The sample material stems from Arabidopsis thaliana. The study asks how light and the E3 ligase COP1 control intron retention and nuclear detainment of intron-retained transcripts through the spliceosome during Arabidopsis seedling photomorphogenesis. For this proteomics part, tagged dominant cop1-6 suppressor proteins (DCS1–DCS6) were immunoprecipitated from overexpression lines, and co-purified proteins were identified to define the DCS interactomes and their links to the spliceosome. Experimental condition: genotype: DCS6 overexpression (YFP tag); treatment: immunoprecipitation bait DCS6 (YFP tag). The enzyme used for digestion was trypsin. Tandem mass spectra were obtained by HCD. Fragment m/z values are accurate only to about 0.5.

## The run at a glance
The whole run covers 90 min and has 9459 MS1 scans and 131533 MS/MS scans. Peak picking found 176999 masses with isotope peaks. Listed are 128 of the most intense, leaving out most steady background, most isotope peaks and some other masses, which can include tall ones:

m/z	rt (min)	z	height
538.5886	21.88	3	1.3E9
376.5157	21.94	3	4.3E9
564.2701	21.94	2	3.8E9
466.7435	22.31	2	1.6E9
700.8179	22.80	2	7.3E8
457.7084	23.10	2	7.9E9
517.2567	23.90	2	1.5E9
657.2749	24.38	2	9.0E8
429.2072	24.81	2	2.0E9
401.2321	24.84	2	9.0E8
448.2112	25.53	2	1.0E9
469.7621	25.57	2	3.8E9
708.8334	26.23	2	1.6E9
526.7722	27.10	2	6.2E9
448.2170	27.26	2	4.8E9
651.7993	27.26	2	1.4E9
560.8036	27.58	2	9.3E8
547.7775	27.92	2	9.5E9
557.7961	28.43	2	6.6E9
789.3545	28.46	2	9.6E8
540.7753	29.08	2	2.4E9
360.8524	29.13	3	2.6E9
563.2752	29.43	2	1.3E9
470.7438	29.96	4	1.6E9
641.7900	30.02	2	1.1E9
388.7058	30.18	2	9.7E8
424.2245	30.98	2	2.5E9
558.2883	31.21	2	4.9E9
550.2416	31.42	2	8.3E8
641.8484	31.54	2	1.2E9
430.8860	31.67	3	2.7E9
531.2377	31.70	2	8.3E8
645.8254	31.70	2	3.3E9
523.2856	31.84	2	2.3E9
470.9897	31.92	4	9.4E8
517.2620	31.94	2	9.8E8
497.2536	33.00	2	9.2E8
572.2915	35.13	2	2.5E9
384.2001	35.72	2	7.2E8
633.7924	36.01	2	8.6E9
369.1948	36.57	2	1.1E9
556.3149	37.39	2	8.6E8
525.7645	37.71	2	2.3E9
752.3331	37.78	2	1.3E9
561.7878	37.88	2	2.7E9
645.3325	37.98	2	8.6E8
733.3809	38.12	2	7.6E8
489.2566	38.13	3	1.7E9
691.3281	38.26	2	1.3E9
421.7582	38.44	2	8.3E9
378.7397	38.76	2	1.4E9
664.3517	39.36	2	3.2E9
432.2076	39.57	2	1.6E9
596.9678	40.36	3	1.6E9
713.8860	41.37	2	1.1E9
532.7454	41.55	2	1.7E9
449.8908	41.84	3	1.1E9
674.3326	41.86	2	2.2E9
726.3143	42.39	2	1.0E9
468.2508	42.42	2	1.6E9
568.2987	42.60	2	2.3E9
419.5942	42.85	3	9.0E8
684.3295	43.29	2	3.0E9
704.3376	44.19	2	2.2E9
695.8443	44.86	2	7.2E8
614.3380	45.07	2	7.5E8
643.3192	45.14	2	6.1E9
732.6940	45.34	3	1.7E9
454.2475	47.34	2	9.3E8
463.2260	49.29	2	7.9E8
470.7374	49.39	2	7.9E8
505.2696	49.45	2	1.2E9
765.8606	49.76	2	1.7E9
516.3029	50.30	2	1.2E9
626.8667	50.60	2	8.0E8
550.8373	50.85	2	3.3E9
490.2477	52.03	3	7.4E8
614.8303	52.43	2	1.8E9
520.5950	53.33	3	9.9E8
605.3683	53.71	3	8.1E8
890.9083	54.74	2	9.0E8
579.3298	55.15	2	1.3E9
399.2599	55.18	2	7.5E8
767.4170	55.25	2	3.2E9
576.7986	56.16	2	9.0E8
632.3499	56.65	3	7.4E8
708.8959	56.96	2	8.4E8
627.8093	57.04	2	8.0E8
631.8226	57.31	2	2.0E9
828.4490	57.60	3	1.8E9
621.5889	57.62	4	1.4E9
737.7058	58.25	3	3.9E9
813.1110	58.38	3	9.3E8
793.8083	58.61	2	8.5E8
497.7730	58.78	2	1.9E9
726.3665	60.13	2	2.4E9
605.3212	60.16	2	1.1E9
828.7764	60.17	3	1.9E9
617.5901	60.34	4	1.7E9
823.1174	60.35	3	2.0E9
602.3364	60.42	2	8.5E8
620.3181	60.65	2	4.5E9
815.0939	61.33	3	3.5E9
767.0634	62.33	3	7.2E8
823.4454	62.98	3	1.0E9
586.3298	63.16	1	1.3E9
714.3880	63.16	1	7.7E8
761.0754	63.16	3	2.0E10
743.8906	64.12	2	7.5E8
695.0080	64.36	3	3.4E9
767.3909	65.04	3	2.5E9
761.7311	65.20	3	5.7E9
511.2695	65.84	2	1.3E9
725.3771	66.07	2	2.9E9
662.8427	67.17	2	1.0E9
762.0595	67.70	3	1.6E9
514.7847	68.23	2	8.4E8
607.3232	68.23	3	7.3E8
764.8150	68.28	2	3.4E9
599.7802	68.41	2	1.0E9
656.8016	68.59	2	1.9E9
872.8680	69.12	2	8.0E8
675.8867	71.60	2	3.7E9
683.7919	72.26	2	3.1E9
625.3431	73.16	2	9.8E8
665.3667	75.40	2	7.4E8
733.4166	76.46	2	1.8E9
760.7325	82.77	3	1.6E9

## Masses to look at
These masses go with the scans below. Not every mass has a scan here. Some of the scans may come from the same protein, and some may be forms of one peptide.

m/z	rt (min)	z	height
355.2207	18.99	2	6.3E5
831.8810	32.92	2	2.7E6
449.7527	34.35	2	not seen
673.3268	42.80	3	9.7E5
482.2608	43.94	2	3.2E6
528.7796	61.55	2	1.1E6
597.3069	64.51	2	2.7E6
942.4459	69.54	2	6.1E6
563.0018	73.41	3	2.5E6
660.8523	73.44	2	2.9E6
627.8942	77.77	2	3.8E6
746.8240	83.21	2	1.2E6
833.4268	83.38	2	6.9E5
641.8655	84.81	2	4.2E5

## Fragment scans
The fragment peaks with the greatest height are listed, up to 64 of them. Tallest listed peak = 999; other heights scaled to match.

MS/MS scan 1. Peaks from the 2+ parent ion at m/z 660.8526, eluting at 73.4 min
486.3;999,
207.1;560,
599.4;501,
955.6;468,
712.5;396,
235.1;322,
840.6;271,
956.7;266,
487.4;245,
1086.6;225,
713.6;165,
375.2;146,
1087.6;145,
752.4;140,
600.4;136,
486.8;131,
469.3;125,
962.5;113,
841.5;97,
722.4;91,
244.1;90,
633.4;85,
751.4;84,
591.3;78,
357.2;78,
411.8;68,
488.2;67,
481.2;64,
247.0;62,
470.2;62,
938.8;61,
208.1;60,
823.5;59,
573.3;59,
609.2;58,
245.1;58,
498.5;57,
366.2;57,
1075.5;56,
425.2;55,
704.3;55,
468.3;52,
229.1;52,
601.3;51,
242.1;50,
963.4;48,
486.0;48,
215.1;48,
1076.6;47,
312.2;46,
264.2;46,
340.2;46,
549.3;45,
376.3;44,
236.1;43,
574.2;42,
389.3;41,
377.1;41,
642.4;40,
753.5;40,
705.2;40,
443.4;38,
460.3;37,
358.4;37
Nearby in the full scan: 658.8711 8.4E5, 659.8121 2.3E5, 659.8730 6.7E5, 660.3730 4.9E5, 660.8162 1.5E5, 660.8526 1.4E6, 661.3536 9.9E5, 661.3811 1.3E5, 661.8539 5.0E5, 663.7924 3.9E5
Assignments:
389.3 → y3 +TIR
486.3 → y4 +P
599.4 → y5 +I
712.5 → y6 +L
840.6 → y7 +Q
955.6 → y8 +D
1086.6 → y9 +M
235.1 → b2 +SF
366.2 → b3 +M
481.2 → b4 +D
609.2 → b5 +Q
722.4 → b6 +L
468.3 → y4-H2O
823.5 → y7-NH3
591.3 → b5-H2O
704.3 → b6-H2O
207.1 → a2
469.3 → y4-NH3 or y8-H2O^2
600.4 → y5 13C
713.6 → y6 13C
841.5 → y7 13C
956.7 → y8 13C
1087.6 → y9 13C
Candidate sequences:
1) SFMDQLIPTIR [very high, 99%]
Source protein: Protein ILITYHIA (ILA, F4I893)

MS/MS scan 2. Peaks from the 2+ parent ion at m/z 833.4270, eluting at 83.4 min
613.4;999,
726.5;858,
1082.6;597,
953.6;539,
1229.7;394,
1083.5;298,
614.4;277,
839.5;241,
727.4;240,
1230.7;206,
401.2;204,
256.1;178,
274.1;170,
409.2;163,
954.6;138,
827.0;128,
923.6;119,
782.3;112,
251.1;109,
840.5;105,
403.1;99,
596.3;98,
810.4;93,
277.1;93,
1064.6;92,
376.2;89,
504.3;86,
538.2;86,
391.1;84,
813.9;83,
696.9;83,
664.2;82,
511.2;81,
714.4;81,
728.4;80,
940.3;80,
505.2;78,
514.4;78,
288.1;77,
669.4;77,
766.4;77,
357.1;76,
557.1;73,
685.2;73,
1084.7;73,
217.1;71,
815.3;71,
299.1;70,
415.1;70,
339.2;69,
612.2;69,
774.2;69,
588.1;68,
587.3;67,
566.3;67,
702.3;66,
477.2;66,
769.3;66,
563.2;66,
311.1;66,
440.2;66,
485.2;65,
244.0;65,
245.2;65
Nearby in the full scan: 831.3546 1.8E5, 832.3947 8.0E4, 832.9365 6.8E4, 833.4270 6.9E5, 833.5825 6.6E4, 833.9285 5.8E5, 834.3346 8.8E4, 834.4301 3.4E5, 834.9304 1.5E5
Assignments:
288.1 → y2 +IR
401.2 → y3 +L
613.4 → y5 +PD
726.5 → y6 +L
839.5 → y7 +I
953.6 → y8 +N
477.2 → y8^2
1082.6 → y9 +E
1229.7 → y10 +F
696.9 → y11^2 +Y
274.1 → b3 +GTD
940.3 → b8
596.3 → y5-NH3
1064.6 → y9-H2O
256.1 → b3-H2O
566.3 → b5-H2O
409.2 → a4
614.4 → y5 13C
727.4 → y6 13C
840.5 → y7 13C
954.6 → y8 13C
1083.5 → y9 13C
1230.7 → y10 13C
Candidate sequences:
1) GTDYFENILPDLIR [very high, 99%]
Source protein: Protein ILITYHIA (ILA, F4I893)

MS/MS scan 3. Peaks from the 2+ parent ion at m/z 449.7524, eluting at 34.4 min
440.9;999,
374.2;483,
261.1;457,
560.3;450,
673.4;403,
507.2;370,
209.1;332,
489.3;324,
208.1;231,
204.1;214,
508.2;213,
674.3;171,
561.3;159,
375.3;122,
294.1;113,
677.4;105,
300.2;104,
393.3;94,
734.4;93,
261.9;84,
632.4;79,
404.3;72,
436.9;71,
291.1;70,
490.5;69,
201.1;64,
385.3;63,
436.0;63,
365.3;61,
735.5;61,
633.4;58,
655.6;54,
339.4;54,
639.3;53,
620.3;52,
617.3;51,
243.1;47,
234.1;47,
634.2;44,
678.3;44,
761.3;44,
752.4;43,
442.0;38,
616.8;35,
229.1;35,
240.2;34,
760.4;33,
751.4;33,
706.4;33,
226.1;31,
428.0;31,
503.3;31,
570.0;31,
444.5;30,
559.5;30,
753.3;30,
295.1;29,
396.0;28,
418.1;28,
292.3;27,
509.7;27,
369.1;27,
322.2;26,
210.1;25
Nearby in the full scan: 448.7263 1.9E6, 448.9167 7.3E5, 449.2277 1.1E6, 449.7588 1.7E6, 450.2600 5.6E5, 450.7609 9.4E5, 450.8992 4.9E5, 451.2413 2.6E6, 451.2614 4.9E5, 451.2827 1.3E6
Assignments:
204.1 → y2 +GK
261.1 → y3 +G
374.2 → y4 +I
489.3 → y5 +D
560.3 → y6 +A
673.4 → y7 +L
226.1 → b2 +QP
243.1 → y3-H2O
208.1 → b2-H2O
209.1 → b2-NH3
322.2 → b3-NH3
393.3 → b4-NH3
507.2 → b5-H2O
620.3 → b6-H2O
677.4 → b7-H2O
734.4 → b8-H2O
440.9 → precursor-H2O^2
375.3 → y4 13C
490.5 → y5 13C
561.3 → y6 13C
674.3 → y7 13C
Candidate sequences:
1) QPLADIGGK [very high, 99%]
Source protein: Porphobilinogen deaminase, chloroplastic (HEMC, Q43316)

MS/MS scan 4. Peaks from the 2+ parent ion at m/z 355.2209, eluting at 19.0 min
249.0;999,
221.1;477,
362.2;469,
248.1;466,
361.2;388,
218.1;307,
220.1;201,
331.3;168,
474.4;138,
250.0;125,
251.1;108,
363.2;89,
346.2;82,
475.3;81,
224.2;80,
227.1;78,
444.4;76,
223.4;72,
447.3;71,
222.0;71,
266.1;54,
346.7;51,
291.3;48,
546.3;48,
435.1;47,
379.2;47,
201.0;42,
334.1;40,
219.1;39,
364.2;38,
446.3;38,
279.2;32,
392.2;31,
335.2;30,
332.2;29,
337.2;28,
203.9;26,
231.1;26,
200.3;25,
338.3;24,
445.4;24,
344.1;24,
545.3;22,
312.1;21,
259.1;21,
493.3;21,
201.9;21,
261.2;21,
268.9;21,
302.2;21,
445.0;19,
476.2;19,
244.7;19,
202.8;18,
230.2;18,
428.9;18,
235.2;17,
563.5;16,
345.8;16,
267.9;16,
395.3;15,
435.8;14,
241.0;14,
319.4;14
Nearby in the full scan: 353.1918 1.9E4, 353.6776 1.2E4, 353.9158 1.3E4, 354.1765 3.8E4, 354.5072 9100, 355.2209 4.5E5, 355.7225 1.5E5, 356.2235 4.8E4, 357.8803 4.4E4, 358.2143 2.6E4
Assignments: none
Candidate sequences: unassigned

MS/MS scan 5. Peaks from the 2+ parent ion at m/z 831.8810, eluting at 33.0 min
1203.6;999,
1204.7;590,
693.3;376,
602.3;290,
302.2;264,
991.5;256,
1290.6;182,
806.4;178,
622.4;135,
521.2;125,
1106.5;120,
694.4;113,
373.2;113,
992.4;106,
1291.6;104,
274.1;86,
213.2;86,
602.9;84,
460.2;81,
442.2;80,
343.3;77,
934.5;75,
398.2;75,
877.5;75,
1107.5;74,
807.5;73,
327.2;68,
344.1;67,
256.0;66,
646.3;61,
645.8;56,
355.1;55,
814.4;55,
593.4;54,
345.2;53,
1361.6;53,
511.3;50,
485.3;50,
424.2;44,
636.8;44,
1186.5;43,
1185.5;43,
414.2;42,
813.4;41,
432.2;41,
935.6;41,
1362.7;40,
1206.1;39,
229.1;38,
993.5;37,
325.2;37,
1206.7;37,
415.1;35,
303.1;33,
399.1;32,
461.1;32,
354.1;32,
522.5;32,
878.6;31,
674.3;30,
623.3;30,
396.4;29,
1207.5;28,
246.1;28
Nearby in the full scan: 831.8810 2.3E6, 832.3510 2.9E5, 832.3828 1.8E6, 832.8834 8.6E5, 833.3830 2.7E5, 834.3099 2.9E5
Assignments:
521.2 → y5
622.4 → y6 +T
693.3 → y7 +A
806.4 → y8 +I
877.5 → y9 +A
934.5 → y10 +G
991.5 → y11 +G
1106.5 → y12 +D
1203.6 → y13 +P
602.3 → y13^2
1290.6 → y14 +S
645.8 → y14^2
1361.6 → y15 +A
302.2 → b3 +SVD
373.2 → b4 +A
460.2 → b5 +S
1185.5 → y13-H2O
1186.5 → y13-NH3
355.1 → b4-H2O
442.2 → b5-H2O
274.1 → a3
432.2 → a5
461.1 → b5 13C
623.3 → y6 13C
694.4 → y7 13C
807.5 → y8 13C
878.6 → y9 13C
935.6 → y10 13C
992.4 → y11 13C
1107.5 → y12 13C
1204.7 → y13 13C
1291.6 → y14 13C
1362.7 → y15 13C
Candidate sequences:
1) SVDASPDGGAIATGSSDR [very high, 99%]
Source protein: WD repeat-containing protein VIP3 (VIP3, Q9SZQ5)

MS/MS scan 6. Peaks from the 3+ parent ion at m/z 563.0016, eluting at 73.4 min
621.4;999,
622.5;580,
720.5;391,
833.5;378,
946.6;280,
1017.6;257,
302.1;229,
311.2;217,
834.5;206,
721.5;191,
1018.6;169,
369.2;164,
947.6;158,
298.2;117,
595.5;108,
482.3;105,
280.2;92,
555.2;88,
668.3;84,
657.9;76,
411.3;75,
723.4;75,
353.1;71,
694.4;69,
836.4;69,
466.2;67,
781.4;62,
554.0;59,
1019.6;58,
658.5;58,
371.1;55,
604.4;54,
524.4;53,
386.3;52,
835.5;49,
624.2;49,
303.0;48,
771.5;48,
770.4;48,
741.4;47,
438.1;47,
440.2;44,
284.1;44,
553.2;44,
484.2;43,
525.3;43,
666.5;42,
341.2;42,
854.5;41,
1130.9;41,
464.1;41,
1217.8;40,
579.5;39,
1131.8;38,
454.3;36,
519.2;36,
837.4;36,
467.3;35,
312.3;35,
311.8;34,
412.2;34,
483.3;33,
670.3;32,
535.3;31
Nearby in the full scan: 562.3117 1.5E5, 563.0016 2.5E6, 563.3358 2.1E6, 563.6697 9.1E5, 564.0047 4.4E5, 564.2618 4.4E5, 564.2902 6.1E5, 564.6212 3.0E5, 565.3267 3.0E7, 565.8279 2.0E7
Assignments:
411.3 → y3 +VHR
524.4 → y4 +I
621.4 → y5 +P
311.2 → y5^2
720.5 → y6 +V
833.5 → y7 +L
946.6 → y8 +L
1017.6 → y9 +A
1130.9 → y10 +L
1217.8 → y11 +S
657.9 → y12^2 +P
302.1 → b3 +SVD
670.3 → b7
741.4 → b8 +A
854.5 → b9 +L
484.2 → b10^2 +L
604.4 → y5-NH3
836.4 → b9-H2O
721.5 → y6 13C
834.5 → y7 13C
837.4 → b9-H2O 13C
947.6 → y8 13C
1018.6 → y9 13C
Candidate sequences:
1) SVDAPSLALLVPIVHR [very high, 99%]
Source protein: Protein ILITYHIA (ILA, F4I893)

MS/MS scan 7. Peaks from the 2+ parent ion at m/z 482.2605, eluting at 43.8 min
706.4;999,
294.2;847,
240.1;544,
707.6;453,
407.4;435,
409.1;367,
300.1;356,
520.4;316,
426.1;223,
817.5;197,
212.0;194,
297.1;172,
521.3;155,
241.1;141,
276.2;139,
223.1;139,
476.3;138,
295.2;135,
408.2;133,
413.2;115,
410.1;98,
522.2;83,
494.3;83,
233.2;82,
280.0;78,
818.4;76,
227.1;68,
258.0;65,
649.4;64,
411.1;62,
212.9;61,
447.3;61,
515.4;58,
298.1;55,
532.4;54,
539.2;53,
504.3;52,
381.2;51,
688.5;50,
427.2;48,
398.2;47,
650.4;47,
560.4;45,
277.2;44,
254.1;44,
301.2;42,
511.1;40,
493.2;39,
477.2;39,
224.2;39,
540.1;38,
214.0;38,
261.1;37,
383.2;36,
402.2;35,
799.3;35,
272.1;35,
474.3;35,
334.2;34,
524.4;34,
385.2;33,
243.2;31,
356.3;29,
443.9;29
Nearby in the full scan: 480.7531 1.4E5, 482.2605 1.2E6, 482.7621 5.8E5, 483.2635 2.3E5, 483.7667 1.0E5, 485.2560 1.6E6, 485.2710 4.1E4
Assignments:
294.2 → y2 +FK
407.4 → y3 +L
520.4 → y4 +I
649.4 → y5 +E
706.4 → y6 +G
817.5 → b7
276.2 → y2-H2O
688.5 → y6-H2O
240.1 → b2-H2O
297.1 → b3-H2O
426.1 → b4-H2O
408.2 → y3 13C
707.6 → y6 13C
818.4 → b7 13C
Candidate sequences:
1) EQGEILFK [very high, 99%]
Source protein: Divinyl chlorophyllide a 8-vinyl-reductase, chloroplastic (DVR, Q1H537)

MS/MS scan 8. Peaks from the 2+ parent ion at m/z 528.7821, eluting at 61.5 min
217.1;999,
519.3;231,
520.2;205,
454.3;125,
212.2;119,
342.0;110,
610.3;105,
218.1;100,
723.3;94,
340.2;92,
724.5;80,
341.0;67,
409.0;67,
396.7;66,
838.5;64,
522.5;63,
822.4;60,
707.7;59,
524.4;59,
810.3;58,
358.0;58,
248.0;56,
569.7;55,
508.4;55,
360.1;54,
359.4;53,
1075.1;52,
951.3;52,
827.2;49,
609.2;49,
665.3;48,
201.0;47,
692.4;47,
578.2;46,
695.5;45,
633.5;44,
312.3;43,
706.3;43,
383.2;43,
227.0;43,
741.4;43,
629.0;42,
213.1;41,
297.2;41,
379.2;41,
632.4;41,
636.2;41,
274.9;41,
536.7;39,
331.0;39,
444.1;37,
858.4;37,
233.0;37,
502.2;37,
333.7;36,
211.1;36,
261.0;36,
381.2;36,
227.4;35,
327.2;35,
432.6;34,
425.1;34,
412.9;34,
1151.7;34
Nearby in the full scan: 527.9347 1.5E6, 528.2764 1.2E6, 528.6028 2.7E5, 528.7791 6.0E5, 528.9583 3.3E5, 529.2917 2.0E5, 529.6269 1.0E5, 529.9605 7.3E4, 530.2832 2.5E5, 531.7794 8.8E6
Assignments:
217.1 → y2 +PT
212.2 → b2 +NP
454.3 → b4 +EI
741.4 → b7 +SSL
524.4 → b5-NH3
610.3 → b6-H2O
723.3 → b7-H2O
724.5 → b7-NH3
822.4 → b8-H2O
Candidate sequences:
1) NPEISSLVPT [very high, 98%]
Source protein: Protein ILITYHIA (ILA, F4I893)

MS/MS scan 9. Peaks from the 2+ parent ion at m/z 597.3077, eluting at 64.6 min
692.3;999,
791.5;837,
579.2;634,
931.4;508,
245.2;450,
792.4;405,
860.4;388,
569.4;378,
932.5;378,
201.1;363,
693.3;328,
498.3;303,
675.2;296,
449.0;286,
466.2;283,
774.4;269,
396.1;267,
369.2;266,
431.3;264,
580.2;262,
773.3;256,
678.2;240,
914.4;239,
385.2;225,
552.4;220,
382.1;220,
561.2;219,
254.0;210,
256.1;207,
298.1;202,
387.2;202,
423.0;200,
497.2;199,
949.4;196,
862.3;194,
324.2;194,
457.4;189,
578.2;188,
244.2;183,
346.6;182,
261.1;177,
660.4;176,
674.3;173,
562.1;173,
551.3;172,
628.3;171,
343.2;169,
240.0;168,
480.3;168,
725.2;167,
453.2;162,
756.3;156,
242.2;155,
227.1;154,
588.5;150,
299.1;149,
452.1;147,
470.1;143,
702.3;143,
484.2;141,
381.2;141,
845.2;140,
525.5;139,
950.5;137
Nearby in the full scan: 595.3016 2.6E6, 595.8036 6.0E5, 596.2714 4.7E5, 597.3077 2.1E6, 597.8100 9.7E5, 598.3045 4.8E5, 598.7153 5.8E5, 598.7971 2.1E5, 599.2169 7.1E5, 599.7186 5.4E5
Assignments:
245.2 → y2 +IL
201.1 → b2 +LS
578.2 → b5 +M[Oxidation]TE
692.3 → b6 +N
791.5 → b7 +V
862.3 → b8 +A
949.4 → b9 +S
674.3 → b6-H2O
773.3 → b7-H2O
931.4 → b9-H2O
588.5 → precursor-H2O^2
693.3 → b6 13C
792.4 → b7 13C
932.5 → b9-H2O 13C
950.5 → b9 13C
Candidate sequences:
1) LSM[Oxidation]TENVASIL [very high, 99%]
Source protein: Porphobilinogen deaminase, chloroplastic (HEMC, Q43316)

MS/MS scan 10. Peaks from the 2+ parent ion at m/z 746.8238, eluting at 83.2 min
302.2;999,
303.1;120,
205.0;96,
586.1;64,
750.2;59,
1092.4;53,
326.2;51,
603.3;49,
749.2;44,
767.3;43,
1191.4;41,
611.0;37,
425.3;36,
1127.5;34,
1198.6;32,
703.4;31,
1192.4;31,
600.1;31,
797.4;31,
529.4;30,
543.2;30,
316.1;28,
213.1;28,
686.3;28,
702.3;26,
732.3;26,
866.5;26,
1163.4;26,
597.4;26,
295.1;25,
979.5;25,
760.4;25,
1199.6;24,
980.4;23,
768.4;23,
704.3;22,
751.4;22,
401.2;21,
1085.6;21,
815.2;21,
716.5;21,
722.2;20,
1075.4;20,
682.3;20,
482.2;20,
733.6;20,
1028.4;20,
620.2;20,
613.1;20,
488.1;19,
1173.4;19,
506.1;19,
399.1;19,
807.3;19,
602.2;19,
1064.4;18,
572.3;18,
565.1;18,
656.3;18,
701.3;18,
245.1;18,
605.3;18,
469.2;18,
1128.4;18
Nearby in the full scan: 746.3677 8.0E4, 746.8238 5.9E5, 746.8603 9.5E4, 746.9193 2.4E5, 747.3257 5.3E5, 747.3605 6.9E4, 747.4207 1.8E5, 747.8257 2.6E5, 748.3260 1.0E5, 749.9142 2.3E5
Assignments:
302.2 → y2 +PW
401.2 → y3 +V
506.1 → b5
620.2 → b6 +N
767.3 → b7 +F
979.5 → b9 +PD
1092.4 → b10 +L
1191.4 → b11 +V
488.1 → b5-H2O
749.2 → b7-H2O
750.2 → b7-NH3
1075.4 → b10-NH3
1173.4 → b11-H2O
205.0 → y1 or b2
751.4 → b7-NH3 13C
768.4 → b7 13C
1192.4 → b11 13C
Candidate sequences:
1) GM[Oxidation]GEDNFPDLVPW [very high, 99%]
Source protein: Protein ILITYHIA (ILA, F4I893)

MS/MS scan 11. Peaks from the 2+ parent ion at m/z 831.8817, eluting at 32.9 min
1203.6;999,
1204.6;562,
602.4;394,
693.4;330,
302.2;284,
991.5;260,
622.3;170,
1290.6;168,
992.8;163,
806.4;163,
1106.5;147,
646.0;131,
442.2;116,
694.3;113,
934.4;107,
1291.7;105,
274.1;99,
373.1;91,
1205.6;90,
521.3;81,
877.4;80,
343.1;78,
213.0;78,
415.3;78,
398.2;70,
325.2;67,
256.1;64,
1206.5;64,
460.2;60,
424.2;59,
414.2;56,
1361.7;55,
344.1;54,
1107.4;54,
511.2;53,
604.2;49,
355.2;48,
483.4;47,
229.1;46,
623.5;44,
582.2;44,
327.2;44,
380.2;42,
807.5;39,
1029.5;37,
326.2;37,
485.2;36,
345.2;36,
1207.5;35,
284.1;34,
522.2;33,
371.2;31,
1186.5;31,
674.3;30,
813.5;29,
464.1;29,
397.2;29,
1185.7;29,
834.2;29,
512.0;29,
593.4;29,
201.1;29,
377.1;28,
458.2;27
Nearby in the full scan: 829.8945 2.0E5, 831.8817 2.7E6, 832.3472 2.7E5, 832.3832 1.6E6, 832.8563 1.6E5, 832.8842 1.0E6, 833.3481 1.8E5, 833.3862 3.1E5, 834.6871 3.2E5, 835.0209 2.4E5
Same precursor as scan 5 and at about the same time. The peaks in common include scan 5's y10, y11, y12, y13, y13^2, y14, y14^2 and y15.
Assignments:
377.1 → y3 +SDR
464.1 → y4 +S
521.3 → y5 +G
622.3 → y6 +T
693.4 → y7 +A
806.4 → y8 +I
877.4 → y9 +A
934.4 → y10 +G
991.5 → y11 +G
1106.5 → y12 +D
1203.6 → y13 +P
602.4 → y13^2
1290.6 → y14 +S
646.0 → y14^2
1361.7 → y15 +A
302.2 → b3 +SVD
373.1 → b4 +A
460.2 → b5 +S
604.2 → y6-H2O
1185.7 → y13-H2O
1186.5 → y13-NH3
284.1 → b3-H2O
355.2 → b4-H2O
442.2 → b5-H2O
274.1 → a3
522.2 → y5 13C
623.5 → y6 13C
694.3 → y7 13C
807.5 → y8 13C
1107.4 → y12 13C
1204.6 → y13 13C
1291.7 → y14 13C
Candidate sequences:
1) SVDASPDGGAIATGSSDR [very high, 99%]
Source protein: WD repeat-containing protein VIP3 (VIP3, Q9SZQ5)

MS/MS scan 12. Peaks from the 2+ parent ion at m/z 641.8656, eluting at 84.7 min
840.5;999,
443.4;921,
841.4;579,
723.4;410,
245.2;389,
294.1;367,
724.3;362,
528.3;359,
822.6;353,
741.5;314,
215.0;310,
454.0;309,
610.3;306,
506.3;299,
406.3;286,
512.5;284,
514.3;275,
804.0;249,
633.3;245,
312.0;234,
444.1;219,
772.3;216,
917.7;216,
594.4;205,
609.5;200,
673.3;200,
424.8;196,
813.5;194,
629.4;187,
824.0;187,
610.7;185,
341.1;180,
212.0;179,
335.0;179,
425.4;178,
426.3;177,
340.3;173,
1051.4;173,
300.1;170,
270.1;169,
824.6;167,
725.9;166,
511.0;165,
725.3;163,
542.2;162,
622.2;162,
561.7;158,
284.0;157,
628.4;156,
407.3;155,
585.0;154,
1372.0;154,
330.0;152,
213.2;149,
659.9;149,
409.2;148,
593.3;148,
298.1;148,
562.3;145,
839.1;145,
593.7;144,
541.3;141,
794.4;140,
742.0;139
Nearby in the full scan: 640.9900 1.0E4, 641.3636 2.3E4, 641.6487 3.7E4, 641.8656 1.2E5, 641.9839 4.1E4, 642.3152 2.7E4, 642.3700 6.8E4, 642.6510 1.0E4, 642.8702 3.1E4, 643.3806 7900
Against scan 8, this peptide measures about 226.17 Da heavier. Shared peaks include that scan's b2 and b7. Shifted by that mass: that scan's y2 to 443.4 (y4 here).
Assignments:
245.2 → y2 +LL
443.4 → y4 +PT
212.0 → b2 +NP
341.1 → b3 +E
541.3 → b5 +IS
628.4 → b6 +S
741.5 → b7 +L
840.5 → b8 +V
425.4 → y4-H2O
610.3 → b6-H2O
723.4 → b7-H2O
822.6 → b8-H2O
841.4 → b8 13C
Candidate sequences:
1) NPEISSLVPTLL [very high, 98%]
Source protein: Protein ILITYHIA (ILA, F4I893)

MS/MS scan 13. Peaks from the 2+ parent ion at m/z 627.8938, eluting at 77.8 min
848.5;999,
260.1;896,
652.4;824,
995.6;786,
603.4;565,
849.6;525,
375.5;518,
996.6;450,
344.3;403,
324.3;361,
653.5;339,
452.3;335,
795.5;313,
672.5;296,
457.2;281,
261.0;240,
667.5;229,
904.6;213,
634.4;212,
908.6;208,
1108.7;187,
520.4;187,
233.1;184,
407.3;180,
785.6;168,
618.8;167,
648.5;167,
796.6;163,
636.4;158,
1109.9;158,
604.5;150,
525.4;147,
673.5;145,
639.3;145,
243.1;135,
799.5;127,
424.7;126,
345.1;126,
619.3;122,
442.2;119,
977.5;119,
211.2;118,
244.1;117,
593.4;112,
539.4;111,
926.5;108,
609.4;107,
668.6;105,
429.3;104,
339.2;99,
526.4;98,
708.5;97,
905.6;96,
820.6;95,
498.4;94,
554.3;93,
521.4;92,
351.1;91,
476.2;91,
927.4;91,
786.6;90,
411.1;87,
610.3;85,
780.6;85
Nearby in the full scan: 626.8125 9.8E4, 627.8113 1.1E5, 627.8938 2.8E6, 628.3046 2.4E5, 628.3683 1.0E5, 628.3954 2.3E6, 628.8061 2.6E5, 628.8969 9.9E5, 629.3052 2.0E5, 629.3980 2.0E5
Assignments:
260.1 → y2 +LQ
407.3 → y3 +F
603.4 → y5 +PV
926.5 → y8 +PLL
539.4 → b5
652.4 → b6 +L
375.5 → b7^2 +P
848.5 → b8 +V
995.6 → b9 +F
1108.7 → b10 +L
634.4 → b6-H2O
977.5 → b9-H2O
618.8 → precursor-H2O^2
604.5 → y5 13C
653.5 → b6 13C
849.6 → b8 13C
996.6 → b9 13C
1109.9 → b10 13C
Candidate sequences:
1) SLKPLLPVFLQ [very high, 99%]
Source protein: Protein ILITYHIA (ILA, F4I893)

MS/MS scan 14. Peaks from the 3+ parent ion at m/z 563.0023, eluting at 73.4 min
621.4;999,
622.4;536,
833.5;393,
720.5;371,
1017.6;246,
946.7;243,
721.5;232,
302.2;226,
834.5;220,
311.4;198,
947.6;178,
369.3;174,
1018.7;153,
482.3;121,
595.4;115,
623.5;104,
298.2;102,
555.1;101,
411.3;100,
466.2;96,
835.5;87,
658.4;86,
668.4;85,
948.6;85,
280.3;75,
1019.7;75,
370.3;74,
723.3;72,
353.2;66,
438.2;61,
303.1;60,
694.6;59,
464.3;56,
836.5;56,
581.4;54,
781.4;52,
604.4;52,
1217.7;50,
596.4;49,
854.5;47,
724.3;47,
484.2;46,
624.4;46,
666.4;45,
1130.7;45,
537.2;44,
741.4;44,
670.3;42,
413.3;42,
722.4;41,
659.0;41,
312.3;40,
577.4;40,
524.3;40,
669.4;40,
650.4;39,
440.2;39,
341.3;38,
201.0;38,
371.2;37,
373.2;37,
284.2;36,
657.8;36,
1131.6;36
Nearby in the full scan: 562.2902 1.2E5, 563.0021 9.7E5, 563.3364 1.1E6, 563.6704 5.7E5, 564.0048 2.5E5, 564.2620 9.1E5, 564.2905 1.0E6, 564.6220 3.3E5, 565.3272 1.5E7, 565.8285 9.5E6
The same precursor as scan 6 and at about the same time. The peaks in common include scan 6's y5, y5^2, y6, y7, y8, y9, y10 and y11.
Assignments:
411.3 → y3 +VHR
524.3 → y4 +I
621.4 → y5 +P
311.4 → y5^2
720.5 → y6 +V
833.5 → y7 +L
946.7 → y8 +L
1017.6 → y9 +A
1130.7 → y10 +L
1217.7 → y11 +S
658.4 → y12^2 +P
302.2 → b3 +SVD
373.2 → b4 +A
670.3 → b7 +PSL
741.4 → b8 +A
854.5 → b9 +L
604.4 → y5-NH3
284.2 → b3-H2O
622.4 → y5 13C
834.5 → y7 13C
947.6 → y8 13C
1018.7 → y9 13C
1131.6 → y10 13C
Candidate sequences:
1) SVDAPSLALLVPIVHR [very high, 99%]
Source protein: Protein ILITYHIA (ILA, F4I893)

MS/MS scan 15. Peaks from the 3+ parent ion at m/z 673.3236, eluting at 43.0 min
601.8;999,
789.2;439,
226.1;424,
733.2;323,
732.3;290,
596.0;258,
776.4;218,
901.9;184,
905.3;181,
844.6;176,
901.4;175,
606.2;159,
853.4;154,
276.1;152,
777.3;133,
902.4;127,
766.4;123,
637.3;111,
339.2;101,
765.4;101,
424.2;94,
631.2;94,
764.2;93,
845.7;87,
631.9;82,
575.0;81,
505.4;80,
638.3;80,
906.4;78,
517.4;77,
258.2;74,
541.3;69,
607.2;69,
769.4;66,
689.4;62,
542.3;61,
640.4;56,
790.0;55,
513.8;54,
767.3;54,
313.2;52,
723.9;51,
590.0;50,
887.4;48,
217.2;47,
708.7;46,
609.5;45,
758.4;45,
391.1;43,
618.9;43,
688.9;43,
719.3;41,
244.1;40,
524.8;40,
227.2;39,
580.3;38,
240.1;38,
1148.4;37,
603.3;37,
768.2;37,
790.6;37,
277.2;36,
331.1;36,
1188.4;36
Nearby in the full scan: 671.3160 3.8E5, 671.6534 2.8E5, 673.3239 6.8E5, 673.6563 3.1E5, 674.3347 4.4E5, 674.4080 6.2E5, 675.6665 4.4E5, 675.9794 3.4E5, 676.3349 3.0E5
Assignments:
276.1 → y2 +EK
391.1 → y3 +D
505.4 → y4 +N
606.2 → y5 +T
719.3 → y6 +I
776.4 → y7 +G
905.3 → y8 +E
517.4 → y9^2 +K
1148.4 → y10 +D
575.0 → y10^2
631.2 → y11^2 +I
688.9 → y12^2 +D
732.3 → y13^2 +S
789.2 → y14^2 +L
901.9 → y16^2 +PQ
601.8 → y16^3
217.2 → b2 +ES
258.2 → y2-H2O
758.4 → y7-H2O
887.4 → y8-H2O
424.2 → b4-H2O
853.4 → b8-NH3 or y15^2
607.2 → y5 13C
777.3 → y7 13C
906.4 → y8 13C
Candidate sequences:
1) ESPQLSDIDKEGITNDEK [very high, 99%]
Source protein: CRM-domain containing factor CFM2, chloroplastic (CFM2, Q8L7C2)

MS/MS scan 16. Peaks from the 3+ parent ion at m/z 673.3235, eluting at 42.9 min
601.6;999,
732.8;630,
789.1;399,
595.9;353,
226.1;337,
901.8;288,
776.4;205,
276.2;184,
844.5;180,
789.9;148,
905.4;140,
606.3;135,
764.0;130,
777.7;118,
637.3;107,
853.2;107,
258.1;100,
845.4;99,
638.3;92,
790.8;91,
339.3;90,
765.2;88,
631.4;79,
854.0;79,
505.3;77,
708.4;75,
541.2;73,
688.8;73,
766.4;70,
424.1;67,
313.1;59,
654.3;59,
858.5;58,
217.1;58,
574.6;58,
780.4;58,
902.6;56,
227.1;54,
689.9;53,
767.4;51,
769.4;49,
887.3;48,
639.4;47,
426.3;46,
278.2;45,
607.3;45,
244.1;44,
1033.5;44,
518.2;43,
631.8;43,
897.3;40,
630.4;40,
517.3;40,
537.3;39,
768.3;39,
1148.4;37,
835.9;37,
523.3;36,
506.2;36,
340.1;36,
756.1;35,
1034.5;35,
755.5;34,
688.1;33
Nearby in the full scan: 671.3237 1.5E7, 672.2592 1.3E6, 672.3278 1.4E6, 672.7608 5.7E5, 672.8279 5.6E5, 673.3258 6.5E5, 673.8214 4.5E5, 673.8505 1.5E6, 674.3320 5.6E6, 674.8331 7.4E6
Same precursor as scan 15 and at about the same time. Recurring here: that scan's y8, y9^2, y11^2, y12^2, y13^2, y14^2, y16^2 and y16^3.
Assignments:
276.2 → y2 +EK
505.3 → y4 +ND
606.3 → y5 +T
776.4 → y7 +GI
905.4 → y8 +E
1033.5 → y9 +K
517.3 → y9^2
631.4 → y11^2 +ID
688.8 → y12^2 +D
732.8 → y13^2 +S
789.1 → y14^2 +L
853.2 → y15^2 +Q
901.8 → y16^2 +P
601.6 → y16^3
217.1 → b2 +ES
258.1 → y2-H2O
537.3 → b5-H2O
607.3 → y5 13C
1034.5 → y9 13C
Candidate sequences:
1) ESPQLSDIDKEGITNDEK [very high, 99%]
Source protein: CRM-domain containing factor CFM2, chloroplastic (CFM2, Q8L7C2)

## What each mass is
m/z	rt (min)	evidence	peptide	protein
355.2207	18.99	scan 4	unlabelled	-
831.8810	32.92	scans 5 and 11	SVDASPDGGAIATGSSDR	VIP3
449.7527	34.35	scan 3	QPLADIGGK	HEMC
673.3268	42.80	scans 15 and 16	ESPQLSDIDKEGITNDEK	CFM2
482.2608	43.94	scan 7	EQGEILFK	DVR
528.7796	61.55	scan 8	NPEISSLVPT	ILA
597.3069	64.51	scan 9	LSM[Oxidation]TENVASIL	HEMC
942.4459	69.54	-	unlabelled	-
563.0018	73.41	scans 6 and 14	SVDAPSLALLVPIVHR	ILA
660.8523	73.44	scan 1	SFMDQLIPTIR	ILA
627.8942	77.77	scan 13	SLKPLLPVFLQ	ILA
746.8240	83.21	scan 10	GM[Oxidation]GEDNFPDLVPW	ILA
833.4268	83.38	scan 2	GTDYFENILPDLIR	ILA
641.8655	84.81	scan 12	NPEISSLVPTLL	ILA

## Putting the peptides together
- Scans 1, 2, 6, 8, 10, 12, 13 and 14: 7 peptides of Protein ILITYHIA (ILA, F4I893). These scans cover residues 1600-1611, 1636-1651, 1717-1729, 1758-1771, 2029-2039 and 2294-2304 of its 2696 residues.
- Scans 3 and 9: 2 peptides of Porphobilinogen deaminase, chloroplastic (HEMC, Q43316). These scans cover residues 124-132 and 251-261 of its 382 residues.